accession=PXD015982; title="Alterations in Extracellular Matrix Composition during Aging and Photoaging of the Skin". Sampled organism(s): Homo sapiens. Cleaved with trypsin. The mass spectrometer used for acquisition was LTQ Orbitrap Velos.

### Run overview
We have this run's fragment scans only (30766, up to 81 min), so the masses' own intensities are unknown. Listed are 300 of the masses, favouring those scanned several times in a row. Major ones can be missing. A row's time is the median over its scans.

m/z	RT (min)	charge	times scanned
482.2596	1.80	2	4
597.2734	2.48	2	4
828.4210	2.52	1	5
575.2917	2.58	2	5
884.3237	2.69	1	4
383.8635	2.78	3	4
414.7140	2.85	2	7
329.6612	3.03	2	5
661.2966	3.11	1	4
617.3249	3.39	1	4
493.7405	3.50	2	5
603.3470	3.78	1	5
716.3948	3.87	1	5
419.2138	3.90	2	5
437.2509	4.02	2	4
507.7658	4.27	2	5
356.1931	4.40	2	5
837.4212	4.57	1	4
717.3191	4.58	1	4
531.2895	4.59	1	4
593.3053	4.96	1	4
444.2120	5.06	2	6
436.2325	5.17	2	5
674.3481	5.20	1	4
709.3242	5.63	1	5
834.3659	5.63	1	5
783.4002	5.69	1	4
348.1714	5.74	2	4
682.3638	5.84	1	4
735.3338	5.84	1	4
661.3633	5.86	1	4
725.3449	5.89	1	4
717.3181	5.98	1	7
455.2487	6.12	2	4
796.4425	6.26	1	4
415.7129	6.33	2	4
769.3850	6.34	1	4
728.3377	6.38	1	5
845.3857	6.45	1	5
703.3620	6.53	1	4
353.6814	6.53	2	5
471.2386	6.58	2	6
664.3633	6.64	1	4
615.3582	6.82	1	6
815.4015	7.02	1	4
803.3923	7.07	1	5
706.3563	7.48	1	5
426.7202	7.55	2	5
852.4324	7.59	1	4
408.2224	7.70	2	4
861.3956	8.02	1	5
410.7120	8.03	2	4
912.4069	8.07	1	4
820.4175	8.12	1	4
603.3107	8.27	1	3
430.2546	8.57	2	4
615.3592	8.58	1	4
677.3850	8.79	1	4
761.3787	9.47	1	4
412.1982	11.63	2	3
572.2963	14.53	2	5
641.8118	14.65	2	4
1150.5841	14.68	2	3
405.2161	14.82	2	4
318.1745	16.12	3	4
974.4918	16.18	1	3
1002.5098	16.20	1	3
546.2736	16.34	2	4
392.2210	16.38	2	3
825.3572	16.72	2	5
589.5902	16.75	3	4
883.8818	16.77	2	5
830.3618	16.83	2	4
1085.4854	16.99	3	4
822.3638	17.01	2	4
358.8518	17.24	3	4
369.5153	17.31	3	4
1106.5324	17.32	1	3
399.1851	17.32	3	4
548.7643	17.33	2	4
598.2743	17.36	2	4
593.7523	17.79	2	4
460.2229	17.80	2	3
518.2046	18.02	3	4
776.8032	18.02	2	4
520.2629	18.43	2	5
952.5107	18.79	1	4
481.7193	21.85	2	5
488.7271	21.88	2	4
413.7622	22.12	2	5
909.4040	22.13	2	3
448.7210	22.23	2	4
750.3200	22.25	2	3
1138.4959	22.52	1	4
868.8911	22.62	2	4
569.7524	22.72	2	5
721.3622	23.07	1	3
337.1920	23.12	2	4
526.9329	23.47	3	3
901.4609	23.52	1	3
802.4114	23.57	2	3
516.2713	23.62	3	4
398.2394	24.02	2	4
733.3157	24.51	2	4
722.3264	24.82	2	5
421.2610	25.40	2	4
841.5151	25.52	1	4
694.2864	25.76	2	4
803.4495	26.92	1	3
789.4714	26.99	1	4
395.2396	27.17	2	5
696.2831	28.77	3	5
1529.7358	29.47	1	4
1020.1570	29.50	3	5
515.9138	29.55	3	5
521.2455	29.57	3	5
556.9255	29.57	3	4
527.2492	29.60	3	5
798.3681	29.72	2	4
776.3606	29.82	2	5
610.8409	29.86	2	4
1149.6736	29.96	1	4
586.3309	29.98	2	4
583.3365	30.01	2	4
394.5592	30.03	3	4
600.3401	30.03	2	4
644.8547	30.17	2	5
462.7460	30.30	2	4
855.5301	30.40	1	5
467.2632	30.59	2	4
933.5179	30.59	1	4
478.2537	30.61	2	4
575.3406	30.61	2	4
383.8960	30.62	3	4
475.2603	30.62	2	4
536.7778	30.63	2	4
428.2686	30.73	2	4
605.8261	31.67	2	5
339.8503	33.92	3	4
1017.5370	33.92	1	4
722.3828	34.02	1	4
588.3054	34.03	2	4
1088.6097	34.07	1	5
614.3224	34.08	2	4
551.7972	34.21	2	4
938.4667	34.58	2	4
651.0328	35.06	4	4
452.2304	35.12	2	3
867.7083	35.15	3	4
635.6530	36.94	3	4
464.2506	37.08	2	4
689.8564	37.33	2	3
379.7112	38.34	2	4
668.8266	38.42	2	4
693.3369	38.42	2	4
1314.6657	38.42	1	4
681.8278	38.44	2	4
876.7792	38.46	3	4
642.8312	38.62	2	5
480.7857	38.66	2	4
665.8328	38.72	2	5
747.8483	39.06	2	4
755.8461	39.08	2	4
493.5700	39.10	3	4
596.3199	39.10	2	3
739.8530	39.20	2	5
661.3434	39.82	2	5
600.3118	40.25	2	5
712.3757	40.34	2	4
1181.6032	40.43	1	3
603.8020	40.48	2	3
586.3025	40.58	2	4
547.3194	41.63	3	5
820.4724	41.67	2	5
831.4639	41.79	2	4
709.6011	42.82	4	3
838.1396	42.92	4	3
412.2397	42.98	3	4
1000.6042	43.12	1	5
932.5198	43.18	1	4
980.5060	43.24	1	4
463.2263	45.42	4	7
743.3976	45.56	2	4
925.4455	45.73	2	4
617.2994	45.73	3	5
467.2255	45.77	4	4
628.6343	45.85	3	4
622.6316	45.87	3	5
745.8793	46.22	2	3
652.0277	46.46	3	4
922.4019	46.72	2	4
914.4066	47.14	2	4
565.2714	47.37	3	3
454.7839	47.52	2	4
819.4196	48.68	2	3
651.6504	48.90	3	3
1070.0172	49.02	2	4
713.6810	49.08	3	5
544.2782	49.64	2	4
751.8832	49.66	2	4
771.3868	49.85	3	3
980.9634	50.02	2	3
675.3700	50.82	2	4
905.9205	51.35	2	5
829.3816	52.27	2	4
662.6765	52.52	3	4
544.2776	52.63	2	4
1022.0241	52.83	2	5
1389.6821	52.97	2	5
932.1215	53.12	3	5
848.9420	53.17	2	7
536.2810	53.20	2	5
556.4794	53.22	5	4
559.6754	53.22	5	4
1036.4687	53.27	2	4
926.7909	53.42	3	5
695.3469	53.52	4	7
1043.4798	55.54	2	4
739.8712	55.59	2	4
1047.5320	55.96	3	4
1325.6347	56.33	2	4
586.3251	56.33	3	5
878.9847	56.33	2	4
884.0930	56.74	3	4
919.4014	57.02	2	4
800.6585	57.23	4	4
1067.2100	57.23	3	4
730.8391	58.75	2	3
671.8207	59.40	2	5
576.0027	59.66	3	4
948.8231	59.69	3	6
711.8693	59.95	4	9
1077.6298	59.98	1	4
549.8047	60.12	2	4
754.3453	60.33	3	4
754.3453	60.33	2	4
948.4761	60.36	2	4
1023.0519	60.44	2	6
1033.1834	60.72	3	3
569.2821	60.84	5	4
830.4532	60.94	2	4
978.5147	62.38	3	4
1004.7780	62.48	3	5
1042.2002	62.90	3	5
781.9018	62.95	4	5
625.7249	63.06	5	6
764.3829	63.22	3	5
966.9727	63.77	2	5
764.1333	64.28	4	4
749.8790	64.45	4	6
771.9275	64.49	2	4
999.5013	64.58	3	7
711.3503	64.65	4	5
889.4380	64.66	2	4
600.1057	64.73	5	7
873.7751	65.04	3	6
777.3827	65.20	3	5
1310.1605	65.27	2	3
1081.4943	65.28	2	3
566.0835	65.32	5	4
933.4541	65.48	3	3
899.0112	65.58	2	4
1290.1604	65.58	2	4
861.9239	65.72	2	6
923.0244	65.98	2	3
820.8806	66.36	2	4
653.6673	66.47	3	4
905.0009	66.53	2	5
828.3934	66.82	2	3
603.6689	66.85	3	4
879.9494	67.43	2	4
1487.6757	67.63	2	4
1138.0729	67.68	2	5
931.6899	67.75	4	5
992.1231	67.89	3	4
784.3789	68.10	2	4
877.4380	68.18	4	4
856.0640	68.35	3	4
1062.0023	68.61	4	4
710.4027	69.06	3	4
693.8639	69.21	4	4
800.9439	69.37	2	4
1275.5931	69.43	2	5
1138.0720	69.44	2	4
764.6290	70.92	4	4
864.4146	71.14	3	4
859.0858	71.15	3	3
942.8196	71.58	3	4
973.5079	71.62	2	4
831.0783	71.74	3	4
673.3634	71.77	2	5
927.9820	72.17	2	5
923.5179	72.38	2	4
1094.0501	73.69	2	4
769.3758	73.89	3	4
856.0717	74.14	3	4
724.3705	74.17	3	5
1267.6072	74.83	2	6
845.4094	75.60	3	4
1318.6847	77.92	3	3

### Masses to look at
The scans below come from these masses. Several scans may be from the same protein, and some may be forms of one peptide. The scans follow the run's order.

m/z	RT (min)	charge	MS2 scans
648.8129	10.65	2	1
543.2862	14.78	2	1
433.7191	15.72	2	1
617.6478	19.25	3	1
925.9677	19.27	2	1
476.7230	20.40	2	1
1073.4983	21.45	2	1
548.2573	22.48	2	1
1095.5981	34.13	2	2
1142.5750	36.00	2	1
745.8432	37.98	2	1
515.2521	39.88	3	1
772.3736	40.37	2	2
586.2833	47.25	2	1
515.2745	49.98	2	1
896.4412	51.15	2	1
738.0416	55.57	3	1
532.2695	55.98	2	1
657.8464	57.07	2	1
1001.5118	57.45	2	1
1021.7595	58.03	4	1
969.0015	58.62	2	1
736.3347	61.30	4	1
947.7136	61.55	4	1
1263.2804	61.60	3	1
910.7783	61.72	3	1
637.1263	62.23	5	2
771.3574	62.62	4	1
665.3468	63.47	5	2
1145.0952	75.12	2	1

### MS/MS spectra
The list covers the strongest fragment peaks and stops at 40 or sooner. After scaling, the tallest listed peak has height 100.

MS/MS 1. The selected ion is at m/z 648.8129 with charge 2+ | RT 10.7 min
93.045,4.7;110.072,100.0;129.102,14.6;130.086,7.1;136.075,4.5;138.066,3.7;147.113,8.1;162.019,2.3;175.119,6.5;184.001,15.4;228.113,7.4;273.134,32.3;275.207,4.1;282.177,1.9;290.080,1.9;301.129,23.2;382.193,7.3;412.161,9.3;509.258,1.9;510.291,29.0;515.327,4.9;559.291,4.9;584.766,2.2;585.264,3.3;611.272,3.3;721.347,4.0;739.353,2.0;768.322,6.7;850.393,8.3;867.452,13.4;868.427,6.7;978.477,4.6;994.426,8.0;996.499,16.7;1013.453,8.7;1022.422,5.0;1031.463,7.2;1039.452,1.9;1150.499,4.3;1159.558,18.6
Candidate: HYEGSTVPEKK and a sodium ion in place of a proton (+21.982 Da), position not fixed by the fragments
Reliability: 90%
From: Haptoglobin (HP, P00738)
Peak assignments: H immonium at 110.072, y1-H2O at 129.102, y1-NH3 at 130.086, Y immonium at 136.075, y1 at 147.113, a2 at 273.134, y2 at 275.207, b2 at 301.129, b3-H2O at 412.161, y8 at 867.452, y9-H2O at 978.477, a9 at 994.426, y9 at 996.499, b9 at 1022.422, y10 at 1159.558

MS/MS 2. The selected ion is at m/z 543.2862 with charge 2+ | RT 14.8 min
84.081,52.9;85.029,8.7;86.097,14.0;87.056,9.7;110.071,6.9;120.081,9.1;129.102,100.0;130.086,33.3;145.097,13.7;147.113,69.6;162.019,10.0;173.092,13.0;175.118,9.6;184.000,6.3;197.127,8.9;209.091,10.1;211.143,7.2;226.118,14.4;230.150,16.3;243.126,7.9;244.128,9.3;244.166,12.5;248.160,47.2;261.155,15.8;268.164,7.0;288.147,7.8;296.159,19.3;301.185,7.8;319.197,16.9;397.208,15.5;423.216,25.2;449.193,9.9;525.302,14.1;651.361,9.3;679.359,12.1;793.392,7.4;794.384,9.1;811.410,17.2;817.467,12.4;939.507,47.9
Candidate: unknown

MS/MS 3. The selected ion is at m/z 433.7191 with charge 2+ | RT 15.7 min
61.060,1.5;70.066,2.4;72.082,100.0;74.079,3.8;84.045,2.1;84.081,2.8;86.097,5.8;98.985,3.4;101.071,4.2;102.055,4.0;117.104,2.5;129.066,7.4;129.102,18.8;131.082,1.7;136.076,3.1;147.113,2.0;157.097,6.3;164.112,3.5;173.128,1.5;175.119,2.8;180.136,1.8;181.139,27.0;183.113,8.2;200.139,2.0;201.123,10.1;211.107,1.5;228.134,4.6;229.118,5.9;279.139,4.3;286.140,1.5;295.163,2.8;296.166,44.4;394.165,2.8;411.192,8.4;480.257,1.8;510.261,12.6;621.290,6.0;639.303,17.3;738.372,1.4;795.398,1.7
Candidate: QVEEAER(+6)
Reliability: 99%
From: Plectin (PLEC, Q15149)
Peak assignments: V immonium at 72.082, E-H2O immonium at 84.045, a1 at 101.071, E immonium at 102.055, y1-NH3 at 164.112, y1 at 181.139, a2 at 200.139, int VE-CO at 201.123, b2-NH3 at 211.107, b2 at 228.134, int VE at 229.118, y4 at 510.261, y5-H2O at 621.290, y5 at 639.303, y6 at 738.372

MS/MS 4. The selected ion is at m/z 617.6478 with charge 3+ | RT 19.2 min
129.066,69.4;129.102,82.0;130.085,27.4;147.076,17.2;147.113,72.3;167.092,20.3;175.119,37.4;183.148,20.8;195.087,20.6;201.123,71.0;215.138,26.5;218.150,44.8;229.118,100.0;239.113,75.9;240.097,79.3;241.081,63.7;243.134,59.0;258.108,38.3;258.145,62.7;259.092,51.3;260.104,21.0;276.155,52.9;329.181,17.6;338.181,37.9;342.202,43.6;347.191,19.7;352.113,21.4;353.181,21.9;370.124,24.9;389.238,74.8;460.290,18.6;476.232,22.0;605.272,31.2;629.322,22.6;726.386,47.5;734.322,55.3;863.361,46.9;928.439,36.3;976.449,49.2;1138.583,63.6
Candidate: THVTHHPISDHEATLR
Reliability: 45%
Also possible: THVTHHPLSDHEATLR (prob. 45%)
Mass alone cannot separate the I and L versions.
From: HLA class I histocompatibility antigen, B alpha chain (HLA-B, P01889) (or a close relative)
Peak assignments (first sequence): y1 at 175.119, b2 at 239.113, b3 at 338.181, y4 at 460.290, y11-H2O++ at 629.322, y6 at 726.386, y8 at 928.439, y10 at 1138.583
Likely also present: EQLEEEEEAK (2+, m/z 617.28): y1 at 147.113, y2 at 218.150, b2 at 258.108, y3 at 347.191, y4 at 476.232, y5 at 605.272, y6 at 734.322, y7 at 863.361, y8 at 976.449

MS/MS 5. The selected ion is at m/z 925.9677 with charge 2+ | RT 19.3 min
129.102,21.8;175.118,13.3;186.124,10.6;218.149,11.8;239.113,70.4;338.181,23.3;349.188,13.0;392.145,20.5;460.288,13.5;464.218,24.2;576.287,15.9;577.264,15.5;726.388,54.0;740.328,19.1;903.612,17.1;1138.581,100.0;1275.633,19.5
Candidate: THVTHHPISDHEATLR
Reliability: 45%
Also possible: THVTHHPLSDHEATLR (prob. 45%)
Mass alone cannot separate the I and L versions.
From: HLA class I histocompatibility antigen, B alpha chain (HLA-B, P01889) (or a close relative)
Peak assignments (first sequence): y1 at 175.118, b2 at 239.113, b3 at 338.181, y4 at 460.288, b5 at 576.287, y6 at 726.388, y10 at 1138.581, y11 at 1275.633

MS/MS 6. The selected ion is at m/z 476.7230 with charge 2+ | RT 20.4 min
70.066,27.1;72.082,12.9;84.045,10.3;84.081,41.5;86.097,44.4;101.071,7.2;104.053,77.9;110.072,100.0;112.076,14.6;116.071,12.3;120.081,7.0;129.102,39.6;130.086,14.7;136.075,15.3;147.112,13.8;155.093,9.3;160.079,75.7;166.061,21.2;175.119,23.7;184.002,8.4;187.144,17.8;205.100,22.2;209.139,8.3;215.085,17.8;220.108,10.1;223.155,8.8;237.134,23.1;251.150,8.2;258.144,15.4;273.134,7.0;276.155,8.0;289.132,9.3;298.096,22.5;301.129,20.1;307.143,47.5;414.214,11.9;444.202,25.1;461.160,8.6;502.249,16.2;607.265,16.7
Candidate: MTLYHC(cam)K
Reliability: 98%
From: Ribonuclease 4 (RNASE4, P34096)
Peak assignments: K-NH3 immonium at 84.081, L/I immonium at 86.097, M immonium at 104.053, H immonium at 110.072, y1-H2O at 129.102, y1-NH3 at 130.086, Y immonium at 136.075, y1 at 147.112, a2 at 205.100, b2-H2O at 215.085, int YH-CO at 273.134, y2-H2O at 289.132, int HC(cam) at 298.096, int YH at 301.129, y2 at 307.143, int LYH at 414.214, y3 at 444.202, int YHC(cam) at 461.160, y4 at 607.265

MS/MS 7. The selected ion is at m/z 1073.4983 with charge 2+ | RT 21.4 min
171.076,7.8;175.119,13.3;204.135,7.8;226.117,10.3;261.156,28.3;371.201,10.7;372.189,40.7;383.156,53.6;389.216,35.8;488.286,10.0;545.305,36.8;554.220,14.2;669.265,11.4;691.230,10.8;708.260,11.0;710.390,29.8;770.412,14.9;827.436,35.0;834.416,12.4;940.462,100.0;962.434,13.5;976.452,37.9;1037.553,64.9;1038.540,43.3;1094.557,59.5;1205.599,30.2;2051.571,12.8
Candidate: GAP(ox)GPDGNNGAQGPP(ox)GPQGVQGGK
Reliability: 35%
From: Collagen alpha-2(I) chain (COL1A2, P08123), if the peptide is right
Peak assignments: int P(ox)G at 171.076, y2 at 204.135, int PQ at 226.117, y3 at 261.156, y4-H2O at 371.201, y4-NH3 at 372.189, int P(ox)GPD at 383.156, y4 at 389.216, y5 at 488.286, y6 at 545.305, int P(ox)GPDGN at 554.220, y8 at 770.412, y9 at 827.436, y11 at 1037.553, y12 at 1094.557, y13-NH3 at 1205.599

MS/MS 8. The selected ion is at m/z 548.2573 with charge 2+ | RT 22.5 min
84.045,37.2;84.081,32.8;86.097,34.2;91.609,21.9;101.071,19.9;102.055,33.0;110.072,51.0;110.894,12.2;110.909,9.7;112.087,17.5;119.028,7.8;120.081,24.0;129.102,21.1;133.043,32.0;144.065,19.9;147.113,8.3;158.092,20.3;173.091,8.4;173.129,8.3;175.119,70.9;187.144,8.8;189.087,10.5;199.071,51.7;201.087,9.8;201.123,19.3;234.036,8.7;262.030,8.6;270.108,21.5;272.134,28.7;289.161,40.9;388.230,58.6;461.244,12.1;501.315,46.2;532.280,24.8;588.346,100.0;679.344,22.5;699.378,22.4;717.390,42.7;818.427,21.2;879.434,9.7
Candidate: DTAEFAANTR
Reliability: 99%
From: Perilipin-1 (PLIN1, O60240)
Peak assignments: E-H2O immonium at 84.045, E immonium at 102.055, R-NH3 immonium at 112.087, F immonium at 120.081, y1-NH3 at 158.092, y1 at 175.119, a2 at 189.087, b2-H2O at 199.071, b3-H2O at 270.108, y4 at 461.244, y5 at 532.280, y6 at 679.344, y8 at 879.434

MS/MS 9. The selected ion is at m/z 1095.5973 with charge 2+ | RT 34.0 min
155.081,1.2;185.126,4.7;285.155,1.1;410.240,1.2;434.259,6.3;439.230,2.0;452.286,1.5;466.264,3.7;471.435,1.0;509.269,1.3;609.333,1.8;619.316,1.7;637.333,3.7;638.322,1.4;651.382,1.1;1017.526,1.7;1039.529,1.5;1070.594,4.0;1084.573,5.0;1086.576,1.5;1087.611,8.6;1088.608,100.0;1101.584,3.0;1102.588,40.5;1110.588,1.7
Candidate: C(cam)KGQLLIFGATNWDLIGRK
Reliability: 40%
From: Protein RCC2 (RCC2, Q9P258), if the peptide is right
Peak assignments: b10-H2O at 1070.594, y9-H2O at 1084.573, parent-H2O++ at 1086.576, b10 at 1088.608, y9 at 1102.588

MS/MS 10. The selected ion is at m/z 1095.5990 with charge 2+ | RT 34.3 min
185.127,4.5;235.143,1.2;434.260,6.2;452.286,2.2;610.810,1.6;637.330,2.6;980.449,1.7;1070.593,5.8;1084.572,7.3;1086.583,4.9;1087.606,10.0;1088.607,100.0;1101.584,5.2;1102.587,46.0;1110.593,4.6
Candidate: C(cam)KGQLLIFGATNWDLIGRK
Reliability: 60%
From: Protein RCC2 (RCC2, Q9P258), if the peptide is right
Peak assignments: b10-H2O at 1070.593, y9-H2O at 1084.572, parent-H2O++ at 1086.583, b10 at 1088.607, y9 at 1102.587

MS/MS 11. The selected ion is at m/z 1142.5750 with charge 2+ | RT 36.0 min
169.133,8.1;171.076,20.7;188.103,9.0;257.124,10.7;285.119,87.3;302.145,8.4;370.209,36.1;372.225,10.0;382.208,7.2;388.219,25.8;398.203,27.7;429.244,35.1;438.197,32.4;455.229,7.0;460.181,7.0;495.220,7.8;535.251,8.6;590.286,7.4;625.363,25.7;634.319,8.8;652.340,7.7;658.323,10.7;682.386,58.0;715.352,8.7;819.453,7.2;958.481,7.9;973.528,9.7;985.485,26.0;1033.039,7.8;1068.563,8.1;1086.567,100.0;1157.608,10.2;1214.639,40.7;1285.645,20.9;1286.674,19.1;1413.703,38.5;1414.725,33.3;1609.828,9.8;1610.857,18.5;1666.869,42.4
Candidate: GYP(ox)GNIGPVGAAGAP(ox)GPHGPVGPAGK
Reliability: 65%
From: Collagen alpha-2(I) chain (COL1A2, P08123), if the peptide is right
Peak assignments: int P(ox)G at 171.076, int GAAG at 257.124, int P(ox)GN at 285.119, y4 at 372.225, int NIGP at 382.208, int P(ox)GNI at 398.203, y5 at 429.244, y7 at 625.363, y8 at 682.386, y9 at 819.453, y11 at 973.528, y12 at 1086.567, y13 at 1157.608, y14 at 1214.639, y15 at 1285.645, y17 at 1413.703, y19 at 1609.828, y20 at 1666.869

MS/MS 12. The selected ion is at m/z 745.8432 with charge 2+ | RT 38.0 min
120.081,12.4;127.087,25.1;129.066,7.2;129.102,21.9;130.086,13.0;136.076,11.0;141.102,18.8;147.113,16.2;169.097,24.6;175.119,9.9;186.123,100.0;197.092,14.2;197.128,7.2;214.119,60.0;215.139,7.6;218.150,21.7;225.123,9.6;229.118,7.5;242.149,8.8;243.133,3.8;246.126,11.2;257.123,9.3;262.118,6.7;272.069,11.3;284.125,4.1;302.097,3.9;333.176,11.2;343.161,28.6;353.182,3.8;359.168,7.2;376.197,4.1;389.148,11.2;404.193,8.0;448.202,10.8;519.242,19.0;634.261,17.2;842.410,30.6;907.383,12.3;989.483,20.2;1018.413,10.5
Candidate: NVELQC(cam)LDADDAK
Reliability: 99%
From: Band 3 anion transport protein (SLC4A1, P02730)
Peak assignments: y1-H2O at 129.102, y1-NH3 at 130.086, y1 at 147.113, a2 at 186.123, b2-NH3 at 197.092, b2 at 214.119, int EL-CO at 215.139, y2 at 218.150, int EL-H2O at 225.123, int VE at 229.118, int LQ at 242.149, int EL at 243.133, int DAD at 302.097, y3 at 333.176, b3 at 343.161, int C(cam)LD at 389.148, y4 at 448.202, y5 at 519.242, y6 at 634.261, y8 at 907.383, y9-NH3 at 1018.413

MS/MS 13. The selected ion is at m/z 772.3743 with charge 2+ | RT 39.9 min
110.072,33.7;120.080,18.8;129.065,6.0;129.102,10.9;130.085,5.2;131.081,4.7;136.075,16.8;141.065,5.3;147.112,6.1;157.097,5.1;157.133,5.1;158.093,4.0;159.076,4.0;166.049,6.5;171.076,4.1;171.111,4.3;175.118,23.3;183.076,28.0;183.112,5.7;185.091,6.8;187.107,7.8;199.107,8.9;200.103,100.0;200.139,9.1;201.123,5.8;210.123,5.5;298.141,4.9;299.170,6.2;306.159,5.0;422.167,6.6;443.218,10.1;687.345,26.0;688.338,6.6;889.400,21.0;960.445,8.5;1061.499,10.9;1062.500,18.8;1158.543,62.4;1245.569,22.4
Candidate: AQVSPTASDMLHMR
Reliability: 99%
From: Peptidase inhibitor 16 (PI16, Q6UXB8)
Peak assignments: H immonium at 110.072, int AS-CO at 131.081, int AS-H2O at 141.065, int SP-CO at 157.097, y1-NH3 at 158.093, int AS at 159.076, int PT-CO at 171.111, y1 at 175.118, b2-NH3 at 183.076, int SP at 185.091, int VS at 187.107, int PT at 199.107, b2 at 200.103, b3 at 299.170, y2 at 306.159, y3 at 443.218, y5 at 687.345, y7 at 889.400, y8 at 960.445, y9 at 1061.499, y10 at 1158.543, y11 at 1245.569

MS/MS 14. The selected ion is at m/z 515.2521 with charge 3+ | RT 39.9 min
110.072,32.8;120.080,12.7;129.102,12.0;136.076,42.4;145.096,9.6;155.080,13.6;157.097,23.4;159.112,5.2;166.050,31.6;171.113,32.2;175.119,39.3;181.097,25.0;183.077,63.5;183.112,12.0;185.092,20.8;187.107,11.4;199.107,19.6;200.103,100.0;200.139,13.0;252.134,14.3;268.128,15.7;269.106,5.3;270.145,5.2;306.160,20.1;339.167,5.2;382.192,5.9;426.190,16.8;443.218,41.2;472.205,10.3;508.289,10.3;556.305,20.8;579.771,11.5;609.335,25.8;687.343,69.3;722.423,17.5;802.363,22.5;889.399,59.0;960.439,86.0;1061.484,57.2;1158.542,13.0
The same neutral mass as scan 13, in a different charge state and at about the same time. Recurring here: scan 13's y1, y2, y3, y5, y7, y8, y9 and y10.
Candidate: AQVSPTASDMLHMR
Reliability: 99%
From: Peptidase inhibitor 16 (PI16, Q6UXB8)
Peak assignments: H immonium at 110.072, int SP-CO at 157.097, int VS-CO at 159.112, int PT-CO at 171.113, y1 at 175.119, int PT-H2O at 181.097, b2-NH3 at 183.077, int SP at 185.092, int VS at 187.107, int PT at 199.107, b2 at 200.103, int HM at 269.106, y4-NH3++ at 270.145, y2 at 306.160, int MLH at 382.192, y3-NH3 at 426.190, y3 at 443.218, y8-NH3++ at 472.205, y4 at 556.305, y10++ at 579.771, y5 at 687.343, y6 at 802.363, y7 at 889.399, y8 at 960.439, y9 at 1061.484, y10 at 1158.542

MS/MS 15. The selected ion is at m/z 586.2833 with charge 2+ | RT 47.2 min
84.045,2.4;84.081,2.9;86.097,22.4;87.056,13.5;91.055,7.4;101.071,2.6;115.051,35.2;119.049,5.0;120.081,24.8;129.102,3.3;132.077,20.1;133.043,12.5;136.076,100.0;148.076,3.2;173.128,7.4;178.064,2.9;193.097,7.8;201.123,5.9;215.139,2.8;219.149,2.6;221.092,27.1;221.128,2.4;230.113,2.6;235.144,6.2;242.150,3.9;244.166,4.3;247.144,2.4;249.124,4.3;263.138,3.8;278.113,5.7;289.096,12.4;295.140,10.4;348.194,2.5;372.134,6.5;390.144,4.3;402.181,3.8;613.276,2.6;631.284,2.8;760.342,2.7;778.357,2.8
Candidate: unidentified

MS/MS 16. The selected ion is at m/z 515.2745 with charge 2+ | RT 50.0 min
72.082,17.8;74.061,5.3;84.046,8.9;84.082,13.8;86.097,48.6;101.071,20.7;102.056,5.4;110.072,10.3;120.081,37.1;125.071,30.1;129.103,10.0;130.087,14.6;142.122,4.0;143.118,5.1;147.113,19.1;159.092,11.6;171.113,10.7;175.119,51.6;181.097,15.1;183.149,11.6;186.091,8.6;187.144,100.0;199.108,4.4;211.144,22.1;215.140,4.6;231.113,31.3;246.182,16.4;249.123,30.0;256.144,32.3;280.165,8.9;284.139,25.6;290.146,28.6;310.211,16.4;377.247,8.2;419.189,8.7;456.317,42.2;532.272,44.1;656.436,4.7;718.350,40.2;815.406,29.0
Candidate: TIPWLEDR
Reliability: 99%
From: Alpha-actinin-4 (ACTN4, O43707)
Peak assignments: a1 at 74.061, E-H2O immonium at 84.046, L/I immonium at 86.097, E immonium at 102.056, W immonium at 159.092, y1 at 175.119, int IP-CO at 183.149, a2 at 187.144, int IP at 211.144, b2 at 215.140, int PW-CO at 256.144, int PW at 284.139, y2 at 290.146, y3 at 419.189, y4 at 532.272, y5 at 718.350, y6 at 815.406

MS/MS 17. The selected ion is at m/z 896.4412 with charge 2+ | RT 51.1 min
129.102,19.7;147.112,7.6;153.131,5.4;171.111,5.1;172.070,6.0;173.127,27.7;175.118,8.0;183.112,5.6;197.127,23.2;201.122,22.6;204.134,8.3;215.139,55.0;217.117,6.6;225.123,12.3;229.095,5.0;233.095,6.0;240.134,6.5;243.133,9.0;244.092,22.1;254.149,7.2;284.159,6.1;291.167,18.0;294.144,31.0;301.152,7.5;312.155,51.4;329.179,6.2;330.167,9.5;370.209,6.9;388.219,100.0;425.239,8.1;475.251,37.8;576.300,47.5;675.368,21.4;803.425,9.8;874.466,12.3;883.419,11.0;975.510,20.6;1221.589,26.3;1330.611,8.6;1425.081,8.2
Candidate: EISIQDMTAQVTSPSGK
Reliability: 99%
From: Filamin-A (FLNA, P21333)
Peak assignments: y1-H2O at 129.102, y1 at 147.112, int IS-CO at 173.127, int IS-H2O at 183.112, int IS at 201.122, y2 at 204.134, a2 at 215.139, b2-H2O at 225.123, int MT at 233.095, b2 at 243.133, int QD at 244.092, y3 at 291.167, int TAQ at 301.152, b3-H2O at 312.155, int SIQ at 329.179, b3 at 330.167, y4-H2O at 370.209, y4 at 388.219, b4-H2O at 425.239, y5 at 475.251, y6 at 576.300, y7 at 675.368, y8 at 803.425, y9 at 874.466, y10 at 975.510, y12 at 1221.589

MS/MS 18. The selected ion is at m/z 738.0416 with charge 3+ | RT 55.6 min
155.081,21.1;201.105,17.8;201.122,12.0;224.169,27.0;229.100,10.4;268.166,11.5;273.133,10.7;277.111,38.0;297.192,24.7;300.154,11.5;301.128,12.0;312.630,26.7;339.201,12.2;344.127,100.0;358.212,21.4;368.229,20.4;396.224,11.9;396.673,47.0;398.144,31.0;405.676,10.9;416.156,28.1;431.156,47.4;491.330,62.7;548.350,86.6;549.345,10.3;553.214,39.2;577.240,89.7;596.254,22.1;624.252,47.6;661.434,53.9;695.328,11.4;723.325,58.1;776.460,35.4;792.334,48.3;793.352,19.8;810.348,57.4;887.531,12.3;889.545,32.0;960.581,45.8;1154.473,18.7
Candidate: ESISQSNYPM(ox)VNSVFIPRK
Reliability: 60%
From: Leucine-rich repeat-containing protein 9 (LRRC9, Q6ZRR7), if the peptide is right
Peak assignments: y8 at 960.581

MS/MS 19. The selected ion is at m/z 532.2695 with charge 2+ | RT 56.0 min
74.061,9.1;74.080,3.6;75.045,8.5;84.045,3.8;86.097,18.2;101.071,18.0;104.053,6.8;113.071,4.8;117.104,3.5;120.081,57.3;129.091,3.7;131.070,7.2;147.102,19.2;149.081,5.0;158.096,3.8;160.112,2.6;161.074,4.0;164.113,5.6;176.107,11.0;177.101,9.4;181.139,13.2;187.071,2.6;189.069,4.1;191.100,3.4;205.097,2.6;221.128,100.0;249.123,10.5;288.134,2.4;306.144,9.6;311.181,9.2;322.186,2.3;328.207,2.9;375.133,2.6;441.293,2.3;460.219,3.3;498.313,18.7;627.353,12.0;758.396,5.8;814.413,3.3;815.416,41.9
Candidate: unassigned

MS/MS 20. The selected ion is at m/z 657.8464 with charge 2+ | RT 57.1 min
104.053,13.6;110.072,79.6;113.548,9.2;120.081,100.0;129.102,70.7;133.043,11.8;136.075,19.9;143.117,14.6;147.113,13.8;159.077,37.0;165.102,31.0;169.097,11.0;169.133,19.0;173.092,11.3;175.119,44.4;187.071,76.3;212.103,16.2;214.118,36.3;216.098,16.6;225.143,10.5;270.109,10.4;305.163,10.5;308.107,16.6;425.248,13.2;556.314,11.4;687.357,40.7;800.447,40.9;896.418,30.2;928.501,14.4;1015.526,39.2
Candidate: DALSQLMNGPIR
Reliability: 99%
From: Retinoid-inducible serine carboxypeptidase (SCPEP1, Q9HB40)
Peak assignments: M immonium at 104.053, a2 at 159.077, y1 at 175.119, b2 at 187.071, y4-NH3 at 425.248, y5 at 556.314, y6 at 687.357, y7 at 800.447, y8 at 928.501, y9 at 1015.526

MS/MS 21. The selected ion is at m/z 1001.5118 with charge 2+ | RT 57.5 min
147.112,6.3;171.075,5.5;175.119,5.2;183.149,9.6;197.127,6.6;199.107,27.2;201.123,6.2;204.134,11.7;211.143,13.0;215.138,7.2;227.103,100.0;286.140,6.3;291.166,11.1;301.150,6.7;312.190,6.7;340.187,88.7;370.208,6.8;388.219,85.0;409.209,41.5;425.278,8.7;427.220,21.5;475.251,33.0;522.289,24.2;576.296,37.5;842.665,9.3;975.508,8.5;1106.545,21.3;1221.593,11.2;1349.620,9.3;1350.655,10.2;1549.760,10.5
Relative to scan 17, this peptide measures about 210.14 Da heavier. The peaks in common include scan 17's y1, y2, y3, y4, y5, y6, y10 and y12.
Candidate: IPEISIQDMTAQVTSPSGK
Reliability: 99%
From: Filamin-A (FLNA, P21333)
Peak assignments: y1 at 147.112, a2 at 183.149, int PE-CO at 199.107, int IS at 201.123, y2 at 204.134, b2 at 211.143, int PE at 227.103, int TSP at 286.140, y3 at 291.166, int TAQ at 301.150, a3 at 312.190, b3 at 340.187, y4-H2O at 370.208, y4 at 388.219, int PEIS at 427.220, y5 at 475.251, b5-H2O at 522.289, y6 at 576.296, y10 at 975.508, y11 at 1106.545, y12 at 1221.593, y13 at 1349.620, y15 at 1549.760

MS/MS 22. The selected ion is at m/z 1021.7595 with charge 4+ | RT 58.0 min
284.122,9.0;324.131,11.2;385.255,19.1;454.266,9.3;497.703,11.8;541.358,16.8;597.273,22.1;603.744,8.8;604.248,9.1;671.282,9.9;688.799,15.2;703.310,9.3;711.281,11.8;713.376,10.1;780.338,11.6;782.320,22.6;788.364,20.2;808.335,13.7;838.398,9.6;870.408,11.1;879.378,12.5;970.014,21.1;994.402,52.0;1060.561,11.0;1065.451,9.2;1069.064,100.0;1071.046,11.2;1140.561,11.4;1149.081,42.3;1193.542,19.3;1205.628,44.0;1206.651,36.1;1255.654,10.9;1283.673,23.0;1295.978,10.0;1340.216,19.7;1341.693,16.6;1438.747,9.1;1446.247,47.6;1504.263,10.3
Candidate: KAPDAGGC(cam)LHADPDLGVLC(cam)PTGC(cam)QLQEALLQQERPIR
Reliability: 90%
From: Fibrinogen beta chain (FGB, P02675)
Peak assignments: int APD at 284.122, int HAD at 324.131, y3 at 385.255, y4 at 541.358, b12++ at 597.273, b14++ at 703.310, b16++ at 788.364, b9 at 870.408, y16++ at 970.014, y18-NH3++ at 1060.561, y18++ at 1069.064, y19-NH3++ at 1140.561, y19++ at 1149.081, b12 at 1193.542, y20++ at 1205.628, y22++ at 1283.673, y23++ at 1340.216, y25++ at 1446.247

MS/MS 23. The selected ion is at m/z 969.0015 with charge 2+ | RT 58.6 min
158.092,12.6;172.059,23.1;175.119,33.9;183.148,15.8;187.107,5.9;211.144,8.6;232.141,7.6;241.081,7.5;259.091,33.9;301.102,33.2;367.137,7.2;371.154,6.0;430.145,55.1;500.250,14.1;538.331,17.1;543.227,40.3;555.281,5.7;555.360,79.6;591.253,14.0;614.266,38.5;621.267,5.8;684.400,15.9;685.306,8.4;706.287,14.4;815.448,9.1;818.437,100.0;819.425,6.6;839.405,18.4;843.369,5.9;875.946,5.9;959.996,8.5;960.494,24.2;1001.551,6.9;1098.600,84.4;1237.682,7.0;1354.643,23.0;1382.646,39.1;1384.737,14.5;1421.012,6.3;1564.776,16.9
Candidate: VSDSFFRPSVMEPILGR
Reliability: 99%
From: Perilipin-1 (PLIN1, O60240)
Peak assignments: y1-NH3 at 158.092, y1 at 175.119, int PI-CO at 183.148, b2 at 187.107, int PI at 211.144, y2 at 232.141, b4-H2O at 371.154, y5-NH3 at 538.331, y5 at 555.360, y6 at 684.400, y7 at 815.448, y14++ at 818.437, b7 at 839.405, y15++ at 875.946, parent-H2O++ at 959.996, parent-NH3++ at 960.494, y9 at 1001.551, y10 at 1098.600, y11-NH3 at 1237.682, a12 at 1354.643, b12 at 1382.646, y12-NH3 at 1384.737

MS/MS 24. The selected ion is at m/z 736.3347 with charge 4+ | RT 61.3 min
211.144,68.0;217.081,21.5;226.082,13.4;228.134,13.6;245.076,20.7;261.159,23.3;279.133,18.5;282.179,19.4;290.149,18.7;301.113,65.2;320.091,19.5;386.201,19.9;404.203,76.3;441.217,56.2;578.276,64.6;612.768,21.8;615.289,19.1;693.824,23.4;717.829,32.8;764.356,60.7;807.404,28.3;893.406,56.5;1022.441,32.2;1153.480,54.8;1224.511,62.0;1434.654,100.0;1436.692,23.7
Candidate: GENLFAITDEGM(ox)DVPLAMEEWHHER
Reliability: 90%
From: Peptidase inhibitor 16 (PI16, Q6UXB8)
Peak assignments: int PL at 211.144, int TD at 217.081, int NL at 228.134, int DE at 245.076, int LF at 261.159, int PLA at 282.179, b3 at 301.113, int GM(ox)D at 320.091, y3 at 441.217, y4 at 578.276, y9++ at 612.768, y11++ at 717.829, y5 at 764.356, y6 at 893.406, y7 at 1022.441, y8 at 1153.480, y9 at 1224.511, y11 at 1434.654

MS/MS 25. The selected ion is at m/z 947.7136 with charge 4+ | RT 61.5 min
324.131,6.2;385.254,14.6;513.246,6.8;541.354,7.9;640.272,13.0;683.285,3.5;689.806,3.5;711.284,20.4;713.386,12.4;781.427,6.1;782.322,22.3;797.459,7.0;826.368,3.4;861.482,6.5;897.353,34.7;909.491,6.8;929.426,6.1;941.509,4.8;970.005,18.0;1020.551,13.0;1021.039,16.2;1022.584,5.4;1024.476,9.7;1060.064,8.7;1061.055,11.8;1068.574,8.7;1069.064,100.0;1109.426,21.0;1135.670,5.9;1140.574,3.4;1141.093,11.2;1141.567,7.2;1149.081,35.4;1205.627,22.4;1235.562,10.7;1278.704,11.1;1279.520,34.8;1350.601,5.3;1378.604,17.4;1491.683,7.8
Relative to scan 22, the neutral mass is about 296.18 Da lighter. The peaks in common include scan 22's y3, y4, y16++, y18++, y19++ and y20++. Moved by the same mass, divided by the ion's charge: that scan's b12 to 897.353 (b9 here), b16++ to 640.272 (b13++ here).
Candidate: DAGGC(cam)LHADPDLGVLC(cam)PTGC(cam)QLQEALLQQERPIR
Reliability: 90%
From: Fibrinogen beta chain (FGB, P02675)
Peak assignments: int HAD at 324.131, y3 at 385.254, y4 at 541.354, b13++ at 640.272, b14++ at 689.806, b7 at 711.284, y6-NH3 at 781.427, b8 at 782.322, y13++ at 797.459, b16++ at 826.368, y14++ at 861.482, b9 at 897.353, y7-NH3 at 909.491, y15++ at 941.509, y16++ at 970.005, y17++ at 1020.551, y8-NH3 at 1022.584, y18-H2O++ at 1060.064, y18++ at 1069.064, b11 at 1109.426, y9-NH3 at 1135.670, y19-NH3++ at 1140.574, y19++ at 1149.081, y20++ at 1205.627, b13 at 1279.520, a14 at 1350.601, b14 at 1378.604, b15 at 1491.683

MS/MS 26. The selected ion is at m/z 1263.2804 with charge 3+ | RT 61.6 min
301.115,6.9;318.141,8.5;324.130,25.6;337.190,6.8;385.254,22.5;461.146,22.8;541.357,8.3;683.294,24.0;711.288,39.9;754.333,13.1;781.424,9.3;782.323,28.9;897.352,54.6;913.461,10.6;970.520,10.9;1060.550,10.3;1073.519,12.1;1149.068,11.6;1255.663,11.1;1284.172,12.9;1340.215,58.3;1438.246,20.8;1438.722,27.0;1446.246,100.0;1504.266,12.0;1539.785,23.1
Same neutral mass as scan 25, in a different charge state and at about the same time. Recurring here: that scan's b7, b8, b9, y3, y4 and y19++.
Candidate: DAGGC(cam)LHADPDLGVLC(cam)PTGC(cam)QLQEALLQQERPIR
Reliability: 90%
From: Fibrinogen beta chain (FGB, P02675)
Peak assignments: b4 at 301.115, int HAD at 324.130, y3 at 385.254, b5 at 461.146, y4 at 541.357, a7 at 683.294, b7 at 711.288, a8 at 754.333, y6-NH3 at 781.424, b8 at 782.323, b9 at 897.352, y18-NH3++ at 1060.550, y19++ at 1149.068, y23++ at 1340.215, y25++ at 1446.246

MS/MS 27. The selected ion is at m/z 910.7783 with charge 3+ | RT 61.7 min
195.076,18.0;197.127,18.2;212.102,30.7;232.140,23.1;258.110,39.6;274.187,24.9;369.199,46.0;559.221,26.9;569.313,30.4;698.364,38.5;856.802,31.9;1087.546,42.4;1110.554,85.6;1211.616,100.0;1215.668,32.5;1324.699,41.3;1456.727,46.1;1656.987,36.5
Candidate: EGAFDGAASVQELMLTGNQLETVHGR
Reliability: 90%
From: Slit homolog 3 protein (SLIT3, O75094)
Peak assignments: y2 at 232.140, b3 at 258.110, y3 at 369.199, b6-H2O at 559.221, y5 at 569.313, y6 at 698.364, y10 at 1110.554, y11 at 1211.616, y12 at 1324.699

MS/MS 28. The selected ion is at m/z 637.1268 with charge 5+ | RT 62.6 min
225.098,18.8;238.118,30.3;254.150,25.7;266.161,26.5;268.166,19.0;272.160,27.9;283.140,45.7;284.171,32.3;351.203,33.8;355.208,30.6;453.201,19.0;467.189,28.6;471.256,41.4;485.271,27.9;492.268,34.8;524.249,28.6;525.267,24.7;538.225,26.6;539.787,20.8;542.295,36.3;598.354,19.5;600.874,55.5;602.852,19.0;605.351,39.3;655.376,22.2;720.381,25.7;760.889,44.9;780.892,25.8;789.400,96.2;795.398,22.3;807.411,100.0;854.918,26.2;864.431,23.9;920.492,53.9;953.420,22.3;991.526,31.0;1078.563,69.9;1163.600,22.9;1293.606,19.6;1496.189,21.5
Candidate: (cam)-KVADALTNAVAHVDDMPNALSALSDLHAHK
Reliability: 25%
Also possible: K(cam)VADALTNAVAHVDDMPNALSALSDLHAHK (prob. 15%)
The fragments leave the site open.
From: Hemoglobin subunit alpha (HBA1, P69905) (or a close relative), if the peptide is right
Peak assignments (first sequence): int ALS-H2O at 254.150, y2-H2O at 266.161, b2-NH3 at 268.166, int ALS at 272.160, int PNA at 283.140, y2 at 284.171, y3 at 355.208, int HVDD at 467.189, b4 at 471.256, y4 at 492.268, b5-NH3 at 525.267, y10++ at 539.787, b5 at 542.295, y5 at 605.351, b6 at 655.376, y6 at 720.381, b15-NH3++ at 780.892, b15++ at 789.400, y7 at 807.411, b16++ at 854.918, y8 at 920.492, y9 at 991.526, y10 at 1078.563

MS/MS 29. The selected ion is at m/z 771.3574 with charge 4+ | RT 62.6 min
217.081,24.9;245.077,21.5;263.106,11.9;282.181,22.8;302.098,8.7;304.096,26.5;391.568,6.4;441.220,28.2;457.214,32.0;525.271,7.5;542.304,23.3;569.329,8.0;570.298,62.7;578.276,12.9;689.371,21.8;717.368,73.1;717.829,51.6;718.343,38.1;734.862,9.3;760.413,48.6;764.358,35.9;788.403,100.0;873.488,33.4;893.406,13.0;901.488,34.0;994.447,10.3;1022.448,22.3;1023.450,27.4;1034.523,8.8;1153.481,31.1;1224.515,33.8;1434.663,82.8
Relative to scan 24, the neutral mass is about 140.09 Da heavier. Recurring here: that scan's y3, y4, y5, y6, y7, y8 and y9.
Candidate: RGENLFAITDEGMDVPLAMEEWHHER
Reliability: 99%
From: Peptidase inhibitor 16 (PI16, Q6UXB8)
Peak assignments: int TD at 217.081, int DE at 245.077, int PLA at 282.181, int DEG at 302.098, int GMD at 304.096, y3 at 441.220, b4 at 457.214, a5 at 542.304, b5 at 570.298, y4 at 578.276, a6 at 689.371, b6 at 717.368, b13++ at 717.829, a7 at 760.413, y5 at 764.358, b7 at 788.403, a8 at 873.488, y6 at 893.406, b8 at 901.488, y7 at 1022.448, y7 iso1 at 1023.450, y8 at 1153.481, y9 at 1224.515, b13 at 1434.663

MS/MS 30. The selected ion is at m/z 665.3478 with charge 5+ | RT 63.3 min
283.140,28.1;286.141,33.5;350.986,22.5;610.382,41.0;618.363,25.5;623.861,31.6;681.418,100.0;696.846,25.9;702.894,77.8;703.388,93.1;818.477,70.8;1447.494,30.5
Candidate: VADALTNAVAHVDDMPNALSALSDLHAHK(cam)LR
Reliability: 30%
Also possible: VADALTNAVAHVDDMPNALSALSDLHAH(cam)KLR (prob. 5%)
The fragments leave the site open.
From: Hemoglobin subunit alpha (HBA1, P69905) (or a close relative), if the peptide is right
Peak assignments (first sequence): int PNA at 283.140, b3 at 286.141, y4 at 610.382, y10++ at 623.861, y5 at 681.418, b14++ at 696.846, y12++ at 702.894, y6 at 818.477

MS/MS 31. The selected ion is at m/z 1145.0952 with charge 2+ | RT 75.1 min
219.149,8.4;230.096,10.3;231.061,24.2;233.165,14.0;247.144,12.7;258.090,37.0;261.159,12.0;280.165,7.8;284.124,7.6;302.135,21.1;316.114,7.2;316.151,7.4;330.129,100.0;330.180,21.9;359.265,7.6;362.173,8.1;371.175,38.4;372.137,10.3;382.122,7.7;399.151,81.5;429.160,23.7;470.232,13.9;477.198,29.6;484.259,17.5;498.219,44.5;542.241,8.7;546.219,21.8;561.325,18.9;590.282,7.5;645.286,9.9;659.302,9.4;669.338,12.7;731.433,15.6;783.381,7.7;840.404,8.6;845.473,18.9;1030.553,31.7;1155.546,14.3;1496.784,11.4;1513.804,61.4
Candidate: DDVFLSVPC(cam)ILGQNGISDLVK
Reliability: 99%
From: L-lactate dehydrogenase A chain (LDHA, P00338)
Peak assignments: int VF-CO at 219.149, int PC(cam)-CO at 230.096, b2 at 231.061, int FL-CO at 233.165, int VF at 247.144, int PC(cam) at 258.090, int FL at 261.159, a3 at 302.135, int ISD at 316.151, b3 at 330.129, y3 at 359.265, int DVF at 362.173, int PC(cam)I at 371.175, b4 at 477.198, int PC(cam)IL at 484.259, y5 at 561.325, b5 at 590.282, b6-H2O at 659.302, int PC(cam)ILGQ at 669.338, y7 at 731.433, y8 at 845.473, y10 at 1030.553, y14-NH3 at 1496.784, y14 at 1513.804

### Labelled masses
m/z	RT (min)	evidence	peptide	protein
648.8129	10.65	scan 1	HYEGSTVPEKK, carrying a sodium ion in place of a proton (+21.982 Da) at an undetermined site	HP
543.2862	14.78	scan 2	unknown	-
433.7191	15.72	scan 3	QVEEAER(+6)	PLEC
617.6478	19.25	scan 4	THVTHHPISDHEATLR (I or L uncertain)	HLA-B (or a close relative)
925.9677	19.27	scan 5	THVTHHPISDHEATLR (I or L uncertain)	HLA-B (or a close relative)
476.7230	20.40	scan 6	MTLYHC(cam)K	RNASE4
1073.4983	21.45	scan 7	GAP(ox)GPDGNNGAQGPP(ox)GPQGVQGGK (only a guess)	COL1A2, if the peptide is right
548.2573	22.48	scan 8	DTAEFAANTR	PLIN1
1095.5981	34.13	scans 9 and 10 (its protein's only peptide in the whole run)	C(cam)KGQLLIFGATNWDLIGRK (uncertain)	RCC2, if the peptide is right (rests on one peptide)
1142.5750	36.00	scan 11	GYP(ox)GNIGPVGAAGAP(ox)GPHGPVGPAGK (uncertain)	COL1A2, if the peptide is right
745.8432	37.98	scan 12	NVELQC(cam)LDADDAK	SLC4A1
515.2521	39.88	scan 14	AQVSPTASDMLHMR	PI16
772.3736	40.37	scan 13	AQVSPTASDMLHMR	PI16
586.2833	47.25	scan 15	unknown	-
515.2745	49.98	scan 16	TIPWLEDR	ACTN4
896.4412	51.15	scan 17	EISIQDMTAQVTSPSGK	FLNA
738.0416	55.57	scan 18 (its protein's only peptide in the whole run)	ESISQSNYPM(ox)VNSVFIPRK (uncertain)	LRRC9, if the peptide is right (rests on one peptide)
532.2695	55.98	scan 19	unknown	-
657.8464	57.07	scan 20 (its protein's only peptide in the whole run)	DALSQLMNGPIR	SCPEP1 (rests on one peptide)
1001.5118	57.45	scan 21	IPEISIQDMTAQVTSPSGK	FLNA
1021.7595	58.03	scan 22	KAPDAGGC(cam)LHADPDLGVLC(cam)PTGC(cam)QLQEALLQQERPIR	FGB
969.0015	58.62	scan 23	VSDSFFRPSVMEPILGR	PLIN1
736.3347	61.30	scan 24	GENLFAITDEGM(ox)DVPLAMEEWHHER	PI16
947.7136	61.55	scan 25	DAGGC(cam)LHADPDLGVLC(cam)PTGC(cam)QLQEALLQQERPIR	FGB
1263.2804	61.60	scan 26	DAGGC(cam)LHADPDLGVLC(cam)PTGC(cam)QLQEALLQQERPIR	FGB
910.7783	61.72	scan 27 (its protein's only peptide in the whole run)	EGAFDGAASVQELMLTGNQLETVHGR	SLIT3 (rests on one peptide)
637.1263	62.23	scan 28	(cam)-KVADALTNAVAHVDDMPNALSALSDLHAHK (only a guess)	HBA1 (or a close relative), if the peptide is right
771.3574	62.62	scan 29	RGENLFAITDEGMDVPLAMEEWHHER	PI16
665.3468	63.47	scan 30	VADALTNAVAHVDDMPNALSALSDLHAHK(cam)LR (only a guess)	HBA1 (or a close relative), if the peptide is right
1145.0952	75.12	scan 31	DDVFLSVPC(cam)ILGQNGISDLVK	LDHA

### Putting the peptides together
- Scans 8 and 23: 2 peptides of Perilipin-1 (PLIN1, O60240). These scans cover residues 159-168 and 496-512 of its 522 residues.
- Scans 13, 14, 24 and 29: 3 peptides of Peptidase inhibitor 16 (PI16, Q6UXB8). These scans cover residues 45-58 and 85-110 of its 463 residues.
- Scans 17 and 21: 2 peptides of Filamin-A (FLNA, P21333). These scans cover residues 2166-2184 of its 2647 residues.
- Scans 22, 25 and 26: 2 peptides of Fibrinogen beta chain (FGB, P02675). These scans cover residues 88-124 of its 491 residues.